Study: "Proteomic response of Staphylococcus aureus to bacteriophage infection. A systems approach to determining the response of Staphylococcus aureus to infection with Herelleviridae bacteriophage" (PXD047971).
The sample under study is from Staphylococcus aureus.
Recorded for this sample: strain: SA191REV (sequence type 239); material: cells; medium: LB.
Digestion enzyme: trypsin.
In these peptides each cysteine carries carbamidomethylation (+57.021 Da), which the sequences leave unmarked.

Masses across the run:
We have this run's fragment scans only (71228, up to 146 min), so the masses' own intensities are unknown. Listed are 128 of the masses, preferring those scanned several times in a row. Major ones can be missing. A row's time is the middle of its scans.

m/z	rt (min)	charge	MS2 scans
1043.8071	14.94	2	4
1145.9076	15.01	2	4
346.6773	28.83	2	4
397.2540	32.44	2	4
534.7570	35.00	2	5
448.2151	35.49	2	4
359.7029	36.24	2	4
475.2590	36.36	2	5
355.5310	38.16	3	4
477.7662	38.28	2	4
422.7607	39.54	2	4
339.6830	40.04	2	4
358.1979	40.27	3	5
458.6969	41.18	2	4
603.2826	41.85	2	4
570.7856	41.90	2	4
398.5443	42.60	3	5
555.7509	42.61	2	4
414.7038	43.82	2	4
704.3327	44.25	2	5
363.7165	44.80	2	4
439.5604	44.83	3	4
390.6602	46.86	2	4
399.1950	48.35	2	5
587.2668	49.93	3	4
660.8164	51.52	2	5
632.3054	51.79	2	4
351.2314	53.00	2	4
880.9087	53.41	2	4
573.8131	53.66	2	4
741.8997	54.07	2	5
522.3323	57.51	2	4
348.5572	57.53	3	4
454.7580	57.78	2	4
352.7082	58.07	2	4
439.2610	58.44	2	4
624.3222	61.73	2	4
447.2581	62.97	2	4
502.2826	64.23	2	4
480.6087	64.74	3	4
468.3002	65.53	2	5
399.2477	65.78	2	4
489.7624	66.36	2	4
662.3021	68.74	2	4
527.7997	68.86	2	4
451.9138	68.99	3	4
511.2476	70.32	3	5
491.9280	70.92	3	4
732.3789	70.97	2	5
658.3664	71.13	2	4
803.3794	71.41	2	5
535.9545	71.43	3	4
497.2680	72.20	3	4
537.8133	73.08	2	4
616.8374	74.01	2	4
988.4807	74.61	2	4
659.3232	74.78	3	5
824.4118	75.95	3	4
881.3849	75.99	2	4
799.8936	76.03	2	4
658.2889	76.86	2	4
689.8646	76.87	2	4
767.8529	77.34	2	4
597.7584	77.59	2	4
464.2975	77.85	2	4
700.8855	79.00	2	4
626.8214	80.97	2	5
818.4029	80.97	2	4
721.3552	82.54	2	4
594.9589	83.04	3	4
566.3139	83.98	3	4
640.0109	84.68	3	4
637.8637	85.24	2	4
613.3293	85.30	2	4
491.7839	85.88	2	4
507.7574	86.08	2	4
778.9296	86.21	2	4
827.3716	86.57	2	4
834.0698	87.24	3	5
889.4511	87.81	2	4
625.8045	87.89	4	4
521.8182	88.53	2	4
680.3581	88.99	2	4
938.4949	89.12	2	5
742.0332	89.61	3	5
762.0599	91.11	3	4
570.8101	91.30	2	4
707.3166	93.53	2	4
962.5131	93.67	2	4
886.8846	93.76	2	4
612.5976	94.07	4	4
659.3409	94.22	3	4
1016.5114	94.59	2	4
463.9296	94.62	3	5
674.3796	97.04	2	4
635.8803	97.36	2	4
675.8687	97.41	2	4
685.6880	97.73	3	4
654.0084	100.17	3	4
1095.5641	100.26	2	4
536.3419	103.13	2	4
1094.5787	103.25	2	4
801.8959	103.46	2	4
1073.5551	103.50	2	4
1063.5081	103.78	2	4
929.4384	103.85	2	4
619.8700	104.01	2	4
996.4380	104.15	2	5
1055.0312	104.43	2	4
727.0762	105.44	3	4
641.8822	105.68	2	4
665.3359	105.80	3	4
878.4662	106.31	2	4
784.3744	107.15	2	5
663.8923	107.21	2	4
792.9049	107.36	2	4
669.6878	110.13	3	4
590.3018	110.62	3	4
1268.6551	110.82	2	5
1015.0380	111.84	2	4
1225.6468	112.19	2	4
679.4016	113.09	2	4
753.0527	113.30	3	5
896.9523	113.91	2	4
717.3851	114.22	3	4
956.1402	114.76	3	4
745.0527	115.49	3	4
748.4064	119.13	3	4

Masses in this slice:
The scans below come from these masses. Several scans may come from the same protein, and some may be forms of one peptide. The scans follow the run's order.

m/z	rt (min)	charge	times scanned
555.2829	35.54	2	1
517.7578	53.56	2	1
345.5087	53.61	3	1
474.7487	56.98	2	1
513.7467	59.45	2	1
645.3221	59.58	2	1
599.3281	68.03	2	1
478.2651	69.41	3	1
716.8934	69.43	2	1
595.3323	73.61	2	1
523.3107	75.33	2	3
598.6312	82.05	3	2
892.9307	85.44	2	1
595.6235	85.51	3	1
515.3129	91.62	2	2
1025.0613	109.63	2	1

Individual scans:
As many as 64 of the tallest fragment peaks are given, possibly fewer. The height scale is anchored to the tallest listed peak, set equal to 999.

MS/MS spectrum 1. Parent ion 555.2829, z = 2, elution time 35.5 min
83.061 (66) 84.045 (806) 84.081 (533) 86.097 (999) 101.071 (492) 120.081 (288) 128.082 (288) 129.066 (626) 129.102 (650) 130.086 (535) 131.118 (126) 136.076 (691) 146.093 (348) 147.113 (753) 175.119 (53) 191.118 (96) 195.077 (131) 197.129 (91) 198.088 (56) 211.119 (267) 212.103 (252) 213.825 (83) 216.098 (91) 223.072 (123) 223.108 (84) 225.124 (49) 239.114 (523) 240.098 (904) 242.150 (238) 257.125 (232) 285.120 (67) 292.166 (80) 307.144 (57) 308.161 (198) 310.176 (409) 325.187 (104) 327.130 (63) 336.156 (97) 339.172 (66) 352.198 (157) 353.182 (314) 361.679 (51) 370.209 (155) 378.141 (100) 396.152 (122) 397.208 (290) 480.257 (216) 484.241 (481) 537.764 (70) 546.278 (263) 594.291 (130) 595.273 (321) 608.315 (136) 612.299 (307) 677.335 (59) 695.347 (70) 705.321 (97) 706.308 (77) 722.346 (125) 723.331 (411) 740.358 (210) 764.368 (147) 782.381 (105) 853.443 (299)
Fragment matches: 147.113 y1 +K, 310.176 y2 +Y, 397.208 y3 +S, 484.241 y4 +S, 612.299 y5 +Q, 740.358 y6 +Q, 853.443 y7 +L, 257.125 b2 +QQ, 370.209 b3 +L, 129.102 y1-18, 130.086 y1-17, 292.166 y2-18, 594.291 y5-18, 595.273 y5-17, 722.346 y6-18, 723.331 y6-17, 361.679 y6-18^2+, 239.114 b2-18, 240.098 b2-17, 352.198 b3-18, 353.182 b3-17, 480.257 b4-18, 608.315 b5-18, 695.347 b6-18, 782.381 b7-18, 101.071 a1, 546.278 parent-18^2+, 198.088 QS-18 internal, 216.098 QS internal, 242.150 QL internal, 84.045 imm Q-17, 84.081 imm K-17, 86.097 imm L/I, 136.076 imm Y
ID: QQLQQSSYK (almost certain, 99%)
Source protein: Ferric uptake regulator homolog (SAV1498, A0A0H3JRP6)

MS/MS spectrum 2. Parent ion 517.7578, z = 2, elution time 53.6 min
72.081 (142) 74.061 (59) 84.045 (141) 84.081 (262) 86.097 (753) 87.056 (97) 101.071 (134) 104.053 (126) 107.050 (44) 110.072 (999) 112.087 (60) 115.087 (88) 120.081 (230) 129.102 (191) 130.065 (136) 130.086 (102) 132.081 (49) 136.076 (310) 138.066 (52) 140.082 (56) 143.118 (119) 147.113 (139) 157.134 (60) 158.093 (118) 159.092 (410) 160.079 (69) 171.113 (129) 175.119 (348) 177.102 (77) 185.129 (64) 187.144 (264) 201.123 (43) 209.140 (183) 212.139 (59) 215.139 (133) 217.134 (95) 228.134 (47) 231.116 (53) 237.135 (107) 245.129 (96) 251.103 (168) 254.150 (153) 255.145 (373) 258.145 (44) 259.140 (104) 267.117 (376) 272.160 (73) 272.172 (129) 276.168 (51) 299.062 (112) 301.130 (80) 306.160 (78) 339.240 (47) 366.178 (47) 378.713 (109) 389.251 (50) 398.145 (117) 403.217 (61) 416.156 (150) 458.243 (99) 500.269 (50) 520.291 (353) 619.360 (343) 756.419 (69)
Fragment matches: 175.119 y1 +R, 276.168 y2 +T, 389.251 y3 +I, 520.291 y4 +M, 619.360 y5 +V, 756.419 y6 +H, 378.713 y6^2+, 416.156 b3 +DYH, 158.093 y1-17, 259.140 y2-17, 398.145 b3-18, 251.103 a2, 187.144 IT-28 internal, 209.140 HV-28 internal, 215.139 IT internal, 231.116 VM internal, 237.135 HV internal, 301.130 YH internal, 72.081 imm V, 74.061 imm T, 86.097 imm L/I, 104.053 imm M, 110.072 imm H, 112.087 imm R-17, 136.076 imm Y
ID: DYHVMITR (almost certain, 99%)
Source protein: LysR family transcriptional regulator (EP54_04050, A0A2C9TXP5)

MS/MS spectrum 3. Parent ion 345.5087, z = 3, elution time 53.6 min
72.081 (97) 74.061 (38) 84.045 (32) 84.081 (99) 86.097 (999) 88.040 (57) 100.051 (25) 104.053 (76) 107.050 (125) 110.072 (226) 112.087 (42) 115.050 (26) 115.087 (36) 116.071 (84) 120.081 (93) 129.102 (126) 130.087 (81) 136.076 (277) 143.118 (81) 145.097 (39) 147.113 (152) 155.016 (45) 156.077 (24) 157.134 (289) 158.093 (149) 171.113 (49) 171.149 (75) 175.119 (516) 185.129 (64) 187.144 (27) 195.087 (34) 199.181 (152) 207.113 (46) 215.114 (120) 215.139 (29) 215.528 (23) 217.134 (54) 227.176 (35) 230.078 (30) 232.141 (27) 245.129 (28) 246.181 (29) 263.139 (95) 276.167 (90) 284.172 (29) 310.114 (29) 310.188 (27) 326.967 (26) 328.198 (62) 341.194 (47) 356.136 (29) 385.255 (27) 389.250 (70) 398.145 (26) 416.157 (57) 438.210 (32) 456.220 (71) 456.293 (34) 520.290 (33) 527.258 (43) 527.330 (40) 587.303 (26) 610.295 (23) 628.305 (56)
Same neutral mass as scan 2, at another charge and at about the same time. Shared peaks include that scan's b3, y1, y2, y3 and y4.
Fragment matches: 175.119 y1 +R, 276.167 y2 +T, 389.250 y3 +I, 520.290 y4 +M, 416.157 b3 +DYH, 158.093 y1-17, 398.145 b3-18, 88.040 a1, 187.144 IT-28 internal, 215.139 IT internal, 72.081 imm V, 74.061 imm T, 86.097 imm L/I, 104.053 imm M, 110.072 imm H, 112.087 imm R-17, 136.076 imm Y
ID: DYHVMITR (highly likely, 95%)
Source protein: LysR family transcriptional regulator (EP54_04050, A0A2C9TXP5)

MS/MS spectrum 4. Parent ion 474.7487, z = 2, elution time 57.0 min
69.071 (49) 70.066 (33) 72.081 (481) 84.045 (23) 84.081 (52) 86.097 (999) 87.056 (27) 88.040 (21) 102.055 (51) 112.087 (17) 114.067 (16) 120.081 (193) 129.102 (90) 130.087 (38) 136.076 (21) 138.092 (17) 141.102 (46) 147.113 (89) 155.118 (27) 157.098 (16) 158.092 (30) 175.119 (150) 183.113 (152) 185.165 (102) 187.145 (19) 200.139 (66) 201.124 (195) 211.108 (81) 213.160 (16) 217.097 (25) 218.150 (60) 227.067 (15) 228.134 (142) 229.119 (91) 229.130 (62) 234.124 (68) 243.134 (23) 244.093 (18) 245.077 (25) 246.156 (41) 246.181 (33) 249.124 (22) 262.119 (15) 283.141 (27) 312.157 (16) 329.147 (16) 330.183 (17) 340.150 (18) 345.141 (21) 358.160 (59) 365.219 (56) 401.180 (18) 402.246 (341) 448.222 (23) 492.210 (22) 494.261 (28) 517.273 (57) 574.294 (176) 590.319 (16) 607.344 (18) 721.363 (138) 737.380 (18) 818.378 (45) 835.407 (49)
Fragment matches: 175.119 y1 +R, 246.156 y2 +A, 402.246 y4 +GV, 517.273 y5 +D, 574.294 y6 +G, 721.363 y7 +F, 835.407 y8 +N, 228.134 b2 +IN, 158.092 y1-17, 229.130 y2-17, 818.378 y8-17, 211.108 b2-17, 200.139 a2, 129.102 GV-28 internal, 157.098 GV internal, 234.124 NF-28 internal, 262.119 NF internal, 329.147 GDGV internal, 72.081 imm V, 86.097 imm L/I, 87.056 imm N, 88.040 imm D, 112.087 imm R-17, 120.081 imm F
ID: INFGDGVAR (almost certain, 99%)
Source protein: Ferric uptake regulator homolog (SAV1498, A0A0H3JRP6)

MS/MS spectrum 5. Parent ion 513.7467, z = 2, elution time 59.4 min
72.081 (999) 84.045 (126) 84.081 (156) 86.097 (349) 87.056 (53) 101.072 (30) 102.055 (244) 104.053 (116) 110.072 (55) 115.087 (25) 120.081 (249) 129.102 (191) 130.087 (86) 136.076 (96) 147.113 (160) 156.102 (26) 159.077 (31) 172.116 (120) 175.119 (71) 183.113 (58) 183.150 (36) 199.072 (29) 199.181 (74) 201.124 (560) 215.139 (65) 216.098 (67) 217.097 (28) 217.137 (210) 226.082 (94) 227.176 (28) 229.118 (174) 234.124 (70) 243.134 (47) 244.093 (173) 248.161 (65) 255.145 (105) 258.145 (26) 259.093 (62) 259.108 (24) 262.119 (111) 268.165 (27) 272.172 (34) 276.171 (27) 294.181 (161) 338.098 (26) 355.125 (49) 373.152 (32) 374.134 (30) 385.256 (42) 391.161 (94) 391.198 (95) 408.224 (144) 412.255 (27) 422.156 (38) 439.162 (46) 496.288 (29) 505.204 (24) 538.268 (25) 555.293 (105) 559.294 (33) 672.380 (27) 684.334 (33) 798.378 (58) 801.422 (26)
Fragment matches: 147.113 y1 +K, 294.181 y2 +F, 408.224 y3 +N, 555.293 y4 +F, 684.334 y5 +E, 798.378 y6 +N, 229.118 b2 +VE, 129.102 y1-18, 130.087 y1-17, 276.171 y2-18, 391.198 y3-17, 538.268 y4-17, 201.124 a2, 216.098 EN-28 internal, 226.082 EN-18 internal, 234.124 FN-28 internal, 244.093 EN internal, 262.119 FN internal, 373.152 NEF-18 internal, 391.161 NEF internal, 505.204 NEFN internal, 72.081 imm V, 84.045 imm E-18, 84.081 imm K-17, 87.056 imm N, 102.055 imm E, 120.081 imm F
ID: VENEFNFK (almost certain, 99%)
Source protein: Ferric uptake regulator homolog (SAV1498, A0A0H3JRP6)

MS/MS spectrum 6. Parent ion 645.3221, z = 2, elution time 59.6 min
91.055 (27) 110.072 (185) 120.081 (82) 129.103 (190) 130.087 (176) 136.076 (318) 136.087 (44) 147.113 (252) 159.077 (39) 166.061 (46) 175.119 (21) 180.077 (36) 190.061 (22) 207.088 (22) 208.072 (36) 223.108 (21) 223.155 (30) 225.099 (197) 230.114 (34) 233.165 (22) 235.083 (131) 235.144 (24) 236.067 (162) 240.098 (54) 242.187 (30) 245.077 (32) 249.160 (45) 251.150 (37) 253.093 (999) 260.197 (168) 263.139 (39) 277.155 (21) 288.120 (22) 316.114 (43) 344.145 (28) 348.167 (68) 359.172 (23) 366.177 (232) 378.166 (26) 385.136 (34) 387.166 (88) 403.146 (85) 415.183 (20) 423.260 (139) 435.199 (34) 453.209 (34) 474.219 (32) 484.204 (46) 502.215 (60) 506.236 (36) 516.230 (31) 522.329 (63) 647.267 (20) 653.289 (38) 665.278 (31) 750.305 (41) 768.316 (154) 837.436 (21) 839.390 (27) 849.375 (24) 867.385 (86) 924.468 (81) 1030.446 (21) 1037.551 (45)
Fragment matches: 147.113 y1 +K, 260.197 y2 +L, 423.260 y3 +Y, 522.329 y4 +V, 837.436 y7 +AED, 924.468 y8 +S, 1037.551 y9 +L, 253.093 b2 +DH, 366.177 b3 +L, 453.209 b4 +S, 653.289 b6 +AE, 768.316 b7 +D, 867.385 b8 +V, 1030.446 b9 +Y, 129.103 y1-18, 130.087 y1-17, 242.187 y2-18, 235.083 b2-18, 348.167 b3-18, 435.199 b4-18, 506.236 b5-18, 750.305 b7-18, 849.375 b8-18, 225.099 a2, 839.390 a8, 159.077 SA internal, 223.155 HL-28 internal, 235.144 VY-28 internal, 245.077 ED internal, 249.160 YL-28 internal, 251.150 HL internal, 263.139 VY internal, 277.155 YL internal, 288.120 SAE internal, 316.114 AED internal, 344.145 EDV internal, 378.166 DVY internal, 403.146 SAED internal, 415.183 AEDV internal, 110.072 imm H, 136.076 imm Y
ID: DHLSAEDVYLK (almost certain, 99%)
Source protein: Ferric uptake regulator homolog (SAV1498, A0A0H3JRP6)

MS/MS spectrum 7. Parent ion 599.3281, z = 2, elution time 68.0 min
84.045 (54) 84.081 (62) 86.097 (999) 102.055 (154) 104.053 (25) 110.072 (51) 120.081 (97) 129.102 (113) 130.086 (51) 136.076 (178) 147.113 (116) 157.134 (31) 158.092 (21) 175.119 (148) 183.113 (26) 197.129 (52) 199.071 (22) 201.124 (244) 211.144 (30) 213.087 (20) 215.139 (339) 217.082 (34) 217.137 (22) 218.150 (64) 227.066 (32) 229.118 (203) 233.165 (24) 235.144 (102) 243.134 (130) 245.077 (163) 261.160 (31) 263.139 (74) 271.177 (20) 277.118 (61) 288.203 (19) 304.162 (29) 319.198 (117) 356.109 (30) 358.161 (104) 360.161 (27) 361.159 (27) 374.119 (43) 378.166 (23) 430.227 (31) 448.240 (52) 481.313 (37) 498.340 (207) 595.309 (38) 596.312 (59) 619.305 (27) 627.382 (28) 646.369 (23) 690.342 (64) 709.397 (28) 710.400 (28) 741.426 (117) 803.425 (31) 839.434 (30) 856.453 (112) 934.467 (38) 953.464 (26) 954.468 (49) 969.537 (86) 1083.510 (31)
Fragment matches: 175.119 y1 +R, 288.203 y2 +I, 498.340 y4 +PL, 627.382 y5 +E, 741.426 y6 +N, 856.453 y7 +D, 969.537 y8 +I, 229.118 b2 +VE, 158.092 y1-17, 271.177 y2-17, 481.313 y4-17, 839.434 y7-17, 201.124 a2, 211.144 PL internal, 84.045 imm E-18, 86.097 imm L/I, 102.055 imm E
ID: VEIDNEPLIR (almost certain, 99%)
Source protein: LysR family transcriptional regulator (EP54_04050, A0A2C9TXP5)
Another precursor seems to contribute: IEDELFETAK, 2+, precursor 597.80. Ions: 147.113 y1, 218.150 y2, 243.134 b2, 319.198 y3, 358.161 b3, 448.240 y4, 595.309 y5

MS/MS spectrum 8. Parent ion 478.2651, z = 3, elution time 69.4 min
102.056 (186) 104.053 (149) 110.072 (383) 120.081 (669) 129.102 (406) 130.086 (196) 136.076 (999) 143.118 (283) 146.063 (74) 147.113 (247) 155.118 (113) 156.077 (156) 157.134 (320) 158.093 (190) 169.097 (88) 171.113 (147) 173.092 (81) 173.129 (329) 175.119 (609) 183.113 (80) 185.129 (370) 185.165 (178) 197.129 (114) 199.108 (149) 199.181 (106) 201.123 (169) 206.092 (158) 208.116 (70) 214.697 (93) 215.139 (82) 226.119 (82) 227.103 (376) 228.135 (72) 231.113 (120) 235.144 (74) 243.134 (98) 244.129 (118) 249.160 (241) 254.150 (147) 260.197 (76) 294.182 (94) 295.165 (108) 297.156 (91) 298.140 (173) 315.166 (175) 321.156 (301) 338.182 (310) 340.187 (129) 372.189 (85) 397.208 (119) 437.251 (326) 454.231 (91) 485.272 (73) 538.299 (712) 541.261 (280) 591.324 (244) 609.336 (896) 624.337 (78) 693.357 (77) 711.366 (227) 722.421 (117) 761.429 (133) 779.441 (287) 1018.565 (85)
Fragment matches: 175.119 y1 +R, 338.182 y2 +Y, 437.251 y3 +V, 538.299 y4 +T, 609.336 y5 +A, 722.421 y6 +L, 779.441 y7 +G, 244.129 b2 +DK, 315.166 b3 +A, 541.261 b5 +PE, 711.366 b7 +IG, 158.093 y1-17, 321.156 y2-17, 591.324 y5-18, 761.429 y7-18, 226.119 b2-18, 227.103 b2-17, 297.156 b3-18, 298.140 b3-17, 693.357 b7-18, 143.118 IG-28 internal, 157.134 LA-28 internal, 169.097 AP internal, 171.113 IG internal, 173.092 AT internal, 173.129 TV-28 internal, 183.113 TV-18 internal, 185.129 LA internal, 201.123 TV internal, 215.139 EI-28 internal, 243.134 EI internal, 340.187 PEI internal, 397.208 PEIG internal, 102.056 imm E, 136.076 imm Y
ID: DKAPEIGLATVYR (almost certain, 99%)
Source protein: Ferric uptake regulator homolog (SAV1498, A0A0H3JRP6)

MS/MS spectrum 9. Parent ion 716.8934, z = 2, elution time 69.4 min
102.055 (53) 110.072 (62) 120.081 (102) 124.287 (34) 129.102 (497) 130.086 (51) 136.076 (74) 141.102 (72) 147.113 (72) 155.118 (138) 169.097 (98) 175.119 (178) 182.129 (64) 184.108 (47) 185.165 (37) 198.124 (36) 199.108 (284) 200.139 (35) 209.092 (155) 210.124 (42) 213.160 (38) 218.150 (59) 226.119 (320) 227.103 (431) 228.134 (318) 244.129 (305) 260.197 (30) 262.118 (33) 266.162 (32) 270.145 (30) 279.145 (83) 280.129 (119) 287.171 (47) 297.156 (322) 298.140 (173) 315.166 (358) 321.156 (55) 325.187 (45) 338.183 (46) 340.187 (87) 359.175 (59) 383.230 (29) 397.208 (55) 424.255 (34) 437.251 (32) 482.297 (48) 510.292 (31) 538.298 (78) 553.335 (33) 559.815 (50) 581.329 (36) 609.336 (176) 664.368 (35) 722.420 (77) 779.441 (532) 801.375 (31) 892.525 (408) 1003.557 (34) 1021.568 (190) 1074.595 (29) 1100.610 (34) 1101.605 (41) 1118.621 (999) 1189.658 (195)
The same neutral mass as scan 8, in a different charge state and at about the same time. Recurring here: that scan's b3, y1, y2, y3, y4, y5, y6 and y7.
Fragment matches: 175.119 y1 +R, 338.183 y2 +Y, 437.251 y3 +V, 538.298 y4 +T, 609.336 y5 +A, 722.420 y6 +L, 779.441 y7 +G, 892.525 y8 +I, 1021.568 y9 +E, 1118.621 y10 +P, 559.815 y10^2+, 1189.658 y11 +A, 244.129 b2 +DK, 315.166 b3 +A, 321.156 y2-17, 1003.557 y9-18, 1100.610 y10-18, 226.119 b2-18, 227.103 b2-17, 297.156 b3-18, 298.140 b3-17, 287.171 a3, 141.102 AP-28 internal, 169.097 AP internal, 200.139 KA internal, 340.187 PEI internal, 397.208 PEIG internal, 510.292 PEIGL internal, 581.329 PEIGLA internal, 102.055 imm E, 136.076 imm Y, 1101.605 y10-18 isotope
ID: DKAPEIGLATVYR (almost certain, 99%)
Source protein: Ferric uptake regulator homolog (SAV1498, A0A0H3JRP6)

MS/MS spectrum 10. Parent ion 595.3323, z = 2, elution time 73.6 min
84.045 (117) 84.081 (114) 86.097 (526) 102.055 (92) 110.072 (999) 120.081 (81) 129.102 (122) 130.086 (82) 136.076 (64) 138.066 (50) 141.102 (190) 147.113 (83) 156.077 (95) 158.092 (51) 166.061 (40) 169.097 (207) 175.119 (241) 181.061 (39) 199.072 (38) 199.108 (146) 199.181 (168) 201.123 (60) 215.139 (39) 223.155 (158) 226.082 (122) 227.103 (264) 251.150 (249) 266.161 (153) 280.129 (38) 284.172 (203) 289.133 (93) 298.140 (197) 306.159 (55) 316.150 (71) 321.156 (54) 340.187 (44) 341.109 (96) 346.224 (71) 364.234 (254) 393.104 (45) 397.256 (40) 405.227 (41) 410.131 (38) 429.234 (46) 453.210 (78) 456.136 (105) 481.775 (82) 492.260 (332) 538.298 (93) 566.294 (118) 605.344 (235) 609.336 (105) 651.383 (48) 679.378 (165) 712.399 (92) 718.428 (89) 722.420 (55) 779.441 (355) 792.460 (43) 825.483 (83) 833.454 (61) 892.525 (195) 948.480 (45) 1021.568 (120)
Against scan 9, this peptide measures about 243.12 Da lighter. Recurring here: scan 9's y1, y4, y5, y6, y7, y8 and y9.
Fragment matches: 175.119 y1 +R, 538.298 y4 +TVY, 609.336 y5 +A, 722.420 y6 +L, 779.441 y7 +G, 892.525 y8 +I, 1021.568 y9 +E, 169.097 b2 +AP, 298.140 b3 +E, 158.092 y1-17, 321.156 y2-17, 280.129 b3-18, 141.102 a2, 340.187 PEI internal, 84.045 imm E-18, 86.097 imm L/I, 102.055 imm E, 136.076 imm Y
ID: APEIGLATVYR (almost certain, 99%)
Source protein: Ferric uptake regulator homolog (SAV1498, A0A0H3JRP6)
Another precursor seems to contribute: LLHLSDILHK, 2+, precursor 594.86. Ions: 147.113 y1, 284.172 y2, 364.234 b3, 397.256 y3, 679.378 b6, 712.399 y6, 792.460 b7, 825.483 y7

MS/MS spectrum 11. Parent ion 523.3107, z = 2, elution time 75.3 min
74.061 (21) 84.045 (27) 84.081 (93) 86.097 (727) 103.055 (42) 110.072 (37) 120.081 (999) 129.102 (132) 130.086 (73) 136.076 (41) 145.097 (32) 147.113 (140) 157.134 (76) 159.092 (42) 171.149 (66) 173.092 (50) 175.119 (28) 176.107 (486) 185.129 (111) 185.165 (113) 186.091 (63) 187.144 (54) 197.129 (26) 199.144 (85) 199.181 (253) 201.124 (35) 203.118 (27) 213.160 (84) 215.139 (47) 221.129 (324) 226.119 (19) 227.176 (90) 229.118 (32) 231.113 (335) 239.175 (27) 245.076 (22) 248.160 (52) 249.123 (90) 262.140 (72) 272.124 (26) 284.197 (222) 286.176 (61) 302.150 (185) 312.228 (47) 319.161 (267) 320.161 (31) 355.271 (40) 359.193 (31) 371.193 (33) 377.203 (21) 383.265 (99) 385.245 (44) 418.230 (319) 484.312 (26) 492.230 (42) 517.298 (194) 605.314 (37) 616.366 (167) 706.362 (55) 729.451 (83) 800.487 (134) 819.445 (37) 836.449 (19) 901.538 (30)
Fragment matches: 147.113 y1 +K, 248.160 y2 +T, 377.203 y3 +E, 492.230 y4 +D, 605.314 y5 +L, 706.362 y6 +T, 819.445 y7 +I, 227.176 b2 +LL, 129.102 y1-18, 130.086 y1-17, 359.193 y3-18, 199.181 a2, 74.061 imm T, 84.045 imm E-18, 84.081 imm K-17, 86.097 imm L/I
ID: LLITLDETK (almost certain, 99%)
Source protein: LysR family transcriptional regulator (EP54_04050, A0A2C9TXP5)

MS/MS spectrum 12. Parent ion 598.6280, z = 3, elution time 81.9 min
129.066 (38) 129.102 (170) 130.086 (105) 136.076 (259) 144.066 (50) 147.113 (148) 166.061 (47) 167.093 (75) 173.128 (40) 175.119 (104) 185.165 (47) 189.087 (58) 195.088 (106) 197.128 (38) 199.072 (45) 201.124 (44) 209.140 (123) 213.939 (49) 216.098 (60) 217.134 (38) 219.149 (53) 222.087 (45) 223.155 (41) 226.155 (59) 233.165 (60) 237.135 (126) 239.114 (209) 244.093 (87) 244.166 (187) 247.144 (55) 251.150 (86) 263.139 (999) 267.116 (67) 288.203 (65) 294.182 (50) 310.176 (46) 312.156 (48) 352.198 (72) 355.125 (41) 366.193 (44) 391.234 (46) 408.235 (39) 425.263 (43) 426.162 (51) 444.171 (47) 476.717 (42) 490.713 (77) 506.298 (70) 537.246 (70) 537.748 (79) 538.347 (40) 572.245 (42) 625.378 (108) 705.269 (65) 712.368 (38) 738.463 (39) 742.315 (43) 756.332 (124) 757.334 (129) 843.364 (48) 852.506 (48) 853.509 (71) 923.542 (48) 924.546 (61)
Fragment matches: 147.113 y1 +K, 244.166 y2 +P, 391.234 y3 +F, 239.114 b2 +TH, 352.198 b3 +L, 843.364 b7, 490.713 b8^2+ +H, 572.245 b9^2+ +Y, 129.102 y1-18, 130.086 y1-17, 226.155 y2-18, 136.076 imm Y
ID: THLFNDDHYFIFPK (almost certain, 99%)
Source protein: LysR family transcriptional regulator (EP54_04050, A0A2C9TXP5)

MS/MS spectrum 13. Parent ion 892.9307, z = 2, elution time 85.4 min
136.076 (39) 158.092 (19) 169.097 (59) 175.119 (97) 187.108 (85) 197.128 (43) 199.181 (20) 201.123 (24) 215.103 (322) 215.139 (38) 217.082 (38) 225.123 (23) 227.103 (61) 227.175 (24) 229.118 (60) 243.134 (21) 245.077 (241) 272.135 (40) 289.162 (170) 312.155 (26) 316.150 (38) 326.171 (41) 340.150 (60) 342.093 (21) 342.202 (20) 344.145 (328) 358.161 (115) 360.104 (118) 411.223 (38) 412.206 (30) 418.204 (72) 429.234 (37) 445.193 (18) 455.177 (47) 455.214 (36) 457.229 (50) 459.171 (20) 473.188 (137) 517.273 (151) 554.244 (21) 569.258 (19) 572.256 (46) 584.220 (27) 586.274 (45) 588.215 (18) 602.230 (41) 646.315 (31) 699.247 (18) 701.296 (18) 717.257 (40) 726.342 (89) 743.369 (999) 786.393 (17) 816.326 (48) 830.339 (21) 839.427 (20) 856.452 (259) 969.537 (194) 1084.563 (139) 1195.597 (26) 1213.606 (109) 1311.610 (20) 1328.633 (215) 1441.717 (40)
Fragment matches: 175.119 y1 +R, 289.162 y2 +N, 418.204 y3 +E, 517.273 y4 +V, 646.315 y5 +E, 743.369 y6 +P, 856.452 y7 +L, 969.537 y8 +L, 1084.563 y9 +D, 1213.606 y10 +E, 1328.633 y11 +D, 1441.717 y12 +I, 215.103 b2 +VD, 344.145 b3 +E, 457.229 b4 +I, 572.256 b5 +D, 701.296 b6 +E, 816.326 b7 +D, 158.092 y1-17, 272.135 y2-17, 726.342 y6-17, 839.427 y7-17, 1195.597 y10-18, 1311.610 y11-17, 554.244 b5-18, 187.108 a2, 316.150 a3, 429.234 a4, 199.181 LL-28 internal, 201.123 ID-28 internal, 215.139 EI-28 internal, 217.082 DE-28 internal, 225.123 EI-18 internal, 227.103 PE internal, 227.175 LL internal, 229.118 ID internal, 243.134 EI internal, 245.077 DE internal, 326.171 PEV internal, 340.150 DEI-18 internal, 342.093 DED-18 internal, 342.202 DLL internal, 358.161 DEI internal, 360.104 DED internal, 455.214 PEVE internal, 473.188 DEID internal, 569.258 PEVEN internal
ID: VDEIDEDLLPEVENR (almost certain, 99%)
Source protein: Ferric uptake regulator homolog (SAV1498, A0A0H3JRP6)

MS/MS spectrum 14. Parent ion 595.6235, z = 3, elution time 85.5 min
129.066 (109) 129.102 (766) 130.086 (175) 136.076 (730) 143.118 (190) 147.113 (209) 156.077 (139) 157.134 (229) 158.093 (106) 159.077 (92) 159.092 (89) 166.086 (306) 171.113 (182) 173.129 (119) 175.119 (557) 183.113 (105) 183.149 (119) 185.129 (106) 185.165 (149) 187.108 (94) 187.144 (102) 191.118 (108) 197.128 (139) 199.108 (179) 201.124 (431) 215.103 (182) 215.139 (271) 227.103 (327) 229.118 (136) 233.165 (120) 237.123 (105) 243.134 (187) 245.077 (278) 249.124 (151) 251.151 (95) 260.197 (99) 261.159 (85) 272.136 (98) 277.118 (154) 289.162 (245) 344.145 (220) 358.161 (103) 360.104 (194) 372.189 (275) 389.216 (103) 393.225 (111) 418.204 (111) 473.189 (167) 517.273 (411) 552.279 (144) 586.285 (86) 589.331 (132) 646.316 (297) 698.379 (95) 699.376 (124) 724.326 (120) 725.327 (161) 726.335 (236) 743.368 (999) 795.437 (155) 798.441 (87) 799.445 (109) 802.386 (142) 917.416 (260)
Same neutral mass as scan 13, at another charge and at about the same time. The peaks in common include scan 13's b2, b3, y1, y2, y3, y4, y5 and y6.
Fragment matches: 175.119 y1 +R, 289.162 y2 +N, 418.204 y3 +E, 517.273 y4 +V, 646.316 y5 +E, 743.368 y6 +P, 372.189 y6^2+, 215.103 b2 +VD, 344.145 b3 +E, 158.093 y1-17, 272.136 y2-17, 187.108 a2, 358.161 DEI internal, 360.104 DED internal, 473.189 DEID internal
ID: VDEIDEDLLPEVENR (almost certain, 99%)
Source protein: Ferric uptake regulator homolog (SAV1498, A0A0H3JRP6)

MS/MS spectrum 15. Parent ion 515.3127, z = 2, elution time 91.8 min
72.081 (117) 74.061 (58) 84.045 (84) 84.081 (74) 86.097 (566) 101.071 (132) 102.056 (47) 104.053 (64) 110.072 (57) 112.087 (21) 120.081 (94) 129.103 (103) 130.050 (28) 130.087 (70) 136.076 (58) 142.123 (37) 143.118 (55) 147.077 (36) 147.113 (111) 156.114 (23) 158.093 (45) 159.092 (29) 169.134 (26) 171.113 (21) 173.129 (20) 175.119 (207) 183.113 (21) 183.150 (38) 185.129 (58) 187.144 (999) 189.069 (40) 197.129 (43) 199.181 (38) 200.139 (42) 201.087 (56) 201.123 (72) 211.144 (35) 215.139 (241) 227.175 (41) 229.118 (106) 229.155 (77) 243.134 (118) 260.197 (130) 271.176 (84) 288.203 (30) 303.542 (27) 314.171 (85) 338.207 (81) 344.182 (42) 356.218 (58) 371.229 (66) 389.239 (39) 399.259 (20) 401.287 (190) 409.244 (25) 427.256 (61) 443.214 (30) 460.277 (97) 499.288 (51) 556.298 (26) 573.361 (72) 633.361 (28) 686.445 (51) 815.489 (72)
Fragment matches: 147.113 y1 +K, 260.197 y2 +L, 389.239 y3 +E, 460.277 y4 +A, 573.361 y5 +L, 686.445 y6 +L, 815.489 y7 +E, 215.139 b2 +TL, 344.182 b3 +E, 129.103 y1-18, 130.087 y1-17, 371.229 y3-18, 197.129 b2-18, 74.061 a1, 187.144 a2, 185.129 LA internal, 199.181 LL-28 internal, 201.087 AE internal, 227.175 LL internal, 243.134 LE internal, 314.171 LAE internal, 338.207 LEL-18 internal, 356.218 LEL internal, 427.256 ELLA internal, 84.045 imm E-18, 84.081 imm K-17, 86.097 imm L/I, 102.056 imm E
ID: TLELLAELK (almost certain, 99%)
Source protein: Ferric uptake regulator homolog (SAV1498, A0A0H3JRP6)

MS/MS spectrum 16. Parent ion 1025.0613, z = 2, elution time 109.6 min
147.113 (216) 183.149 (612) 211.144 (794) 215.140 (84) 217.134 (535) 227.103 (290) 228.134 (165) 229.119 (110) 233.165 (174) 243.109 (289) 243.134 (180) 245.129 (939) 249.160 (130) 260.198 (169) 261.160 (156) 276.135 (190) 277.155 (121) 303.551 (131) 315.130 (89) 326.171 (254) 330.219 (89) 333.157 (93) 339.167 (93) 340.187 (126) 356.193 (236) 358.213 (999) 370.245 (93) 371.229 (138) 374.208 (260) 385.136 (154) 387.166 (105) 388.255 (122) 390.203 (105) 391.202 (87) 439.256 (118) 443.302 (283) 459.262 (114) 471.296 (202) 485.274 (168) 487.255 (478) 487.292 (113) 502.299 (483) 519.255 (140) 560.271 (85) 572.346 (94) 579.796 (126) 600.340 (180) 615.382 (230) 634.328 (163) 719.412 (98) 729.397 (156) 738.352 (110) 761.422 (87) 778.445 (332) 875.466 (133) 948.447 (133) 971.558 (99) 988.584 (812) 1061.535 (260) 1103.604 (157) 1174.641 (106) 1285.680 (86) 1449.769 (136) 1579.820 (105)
Fragment matches: 147.113 y1 +K, 260.198 y2 +I, 388.255 y3 +Q, 502.299 y4 +N, 615.382 y5 +I, 778.445 y6 +Y, 988.584 y8 +PI, 1103.604 y9 +D, 1174.641 y10 +A, 1449.769 y12 +FQ, 211.144 b2 +LP, 358.213 b3 +F, 471.296 b4 +I, 600.340 b5 +E, 875.466 b7 +FQ, 1061.535 b9 +AD, 370.245 y3-18, 371.229 y3-17, 485.274 y4-17, 761.422 y6-17, 971.558 y8-17, 1285.680 y11-17, 729.397 b6-18, 183.149 a2, 330.219 a3, 443.302 a4, 572.346 a5, 215.140 IE-28 internal, 217.134 PF-28 internal, 228.134 IN internal, 233.165 FI-28 internal, 243.109 NQ internal, 243.134 IE internal, 245.129 PF internal, 249.160 IY-28 internal, 261.160 FI internal, 276.135 FQ internal, 277.155 IY internal, 315.130 QAD internal, 326.171 DPI internal, 356.193 INQ internal, 374.208 PIY internal, 390.203 FIE internal, 487.255 PFIE internal, 487.292 PIYI internal, 519.255 YINQ internal, 634.328 PFIEF internal
ID: LPFIEFQADPIYINQIK (almost certain, 99%)
Source protein: LysR family transcriptional regulator (EP54_04050, A0A2C9TXP5)

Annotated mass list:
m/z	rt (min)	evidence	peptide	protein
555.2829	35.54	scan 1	QQLQQSSYK	Ferric uptake regulator homolog (A0A0H3JRP6)
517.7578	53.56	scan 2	DYHVMITR	LysR family transcriptional regulator (A0A2C9TXP5)
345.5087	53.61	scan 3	DYHVMITR	LysR family transcriptional regulator (A0A2C9TXP5)
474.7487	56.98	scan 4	INFGDGVAR	Ferric uptake regulator homolog (A0A0H3JRP6)
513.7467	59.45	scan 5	VENEFNFK	Ferric uptake regulator homolog (A0A0H3JRP6)
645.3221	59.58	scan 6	DHLSAEDVYLK	Ferric uptake regulator homolog (A0A0H3JRP6)
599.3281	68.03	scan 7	VEIDNEPLIR	LysR family transcriptional regulator (A0A2C9TXP5)
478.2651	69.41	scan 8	DKAPEIGLATVYR	Ferric uptake regulator homolog (A0A0H3JRP6)
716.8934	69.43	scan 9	DKAPEIGLATVYR	Ferric uptake regulator homolog (A0A0H3JRP6)
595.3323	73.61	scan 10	APEIGLATVYR	Ferric uptake regulator homolog (A0A0H3JRP6)
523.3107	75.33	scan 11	LLITLDETK	LysR family transcriptional regulator (A0A2C9TXP5)
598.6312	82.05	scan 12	THLFNDDHYFIFPK	LysR family transcriptional regulator (A0A2C9TXP5)
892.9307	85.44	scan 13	VDEIDEDLLPEVENR	Ferric uptake regulator homolog (A0A0H3JRP6)
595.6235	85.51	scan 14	VDEIDEDLLPEVENR	Ferric uptake regulator homolog (A0A0H3JRP6)
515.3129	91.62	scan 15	TLELLAELK	Ferric uptake regulator homolog (A0A0H3JRP6)
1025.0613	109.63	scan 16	LPFIEFQADPIYINQIK	LysR family transcriptional regulator (A0A2C9TXP5)

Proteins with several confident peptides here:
- Scans 1, 4, 5, 6, 8, 9, 10, 13, 14 and 15: 8 peptides of Ferric uptake regulator homolog (SAV1498, A0A0H3JRP6). These scans cover residues 10-18, 36-46, 49-70, 75-83 and 106-128 of its 149 residues.
- Scans 2, 3, 7, 11, 12 and 16: 5 peptides of LysR family transcriptional regulator (EP54_04050, A0A2C9TXP5). These scans cover residues 8-16, 138-145, 155-168, 177-193 and 247-256 of its 288 residues.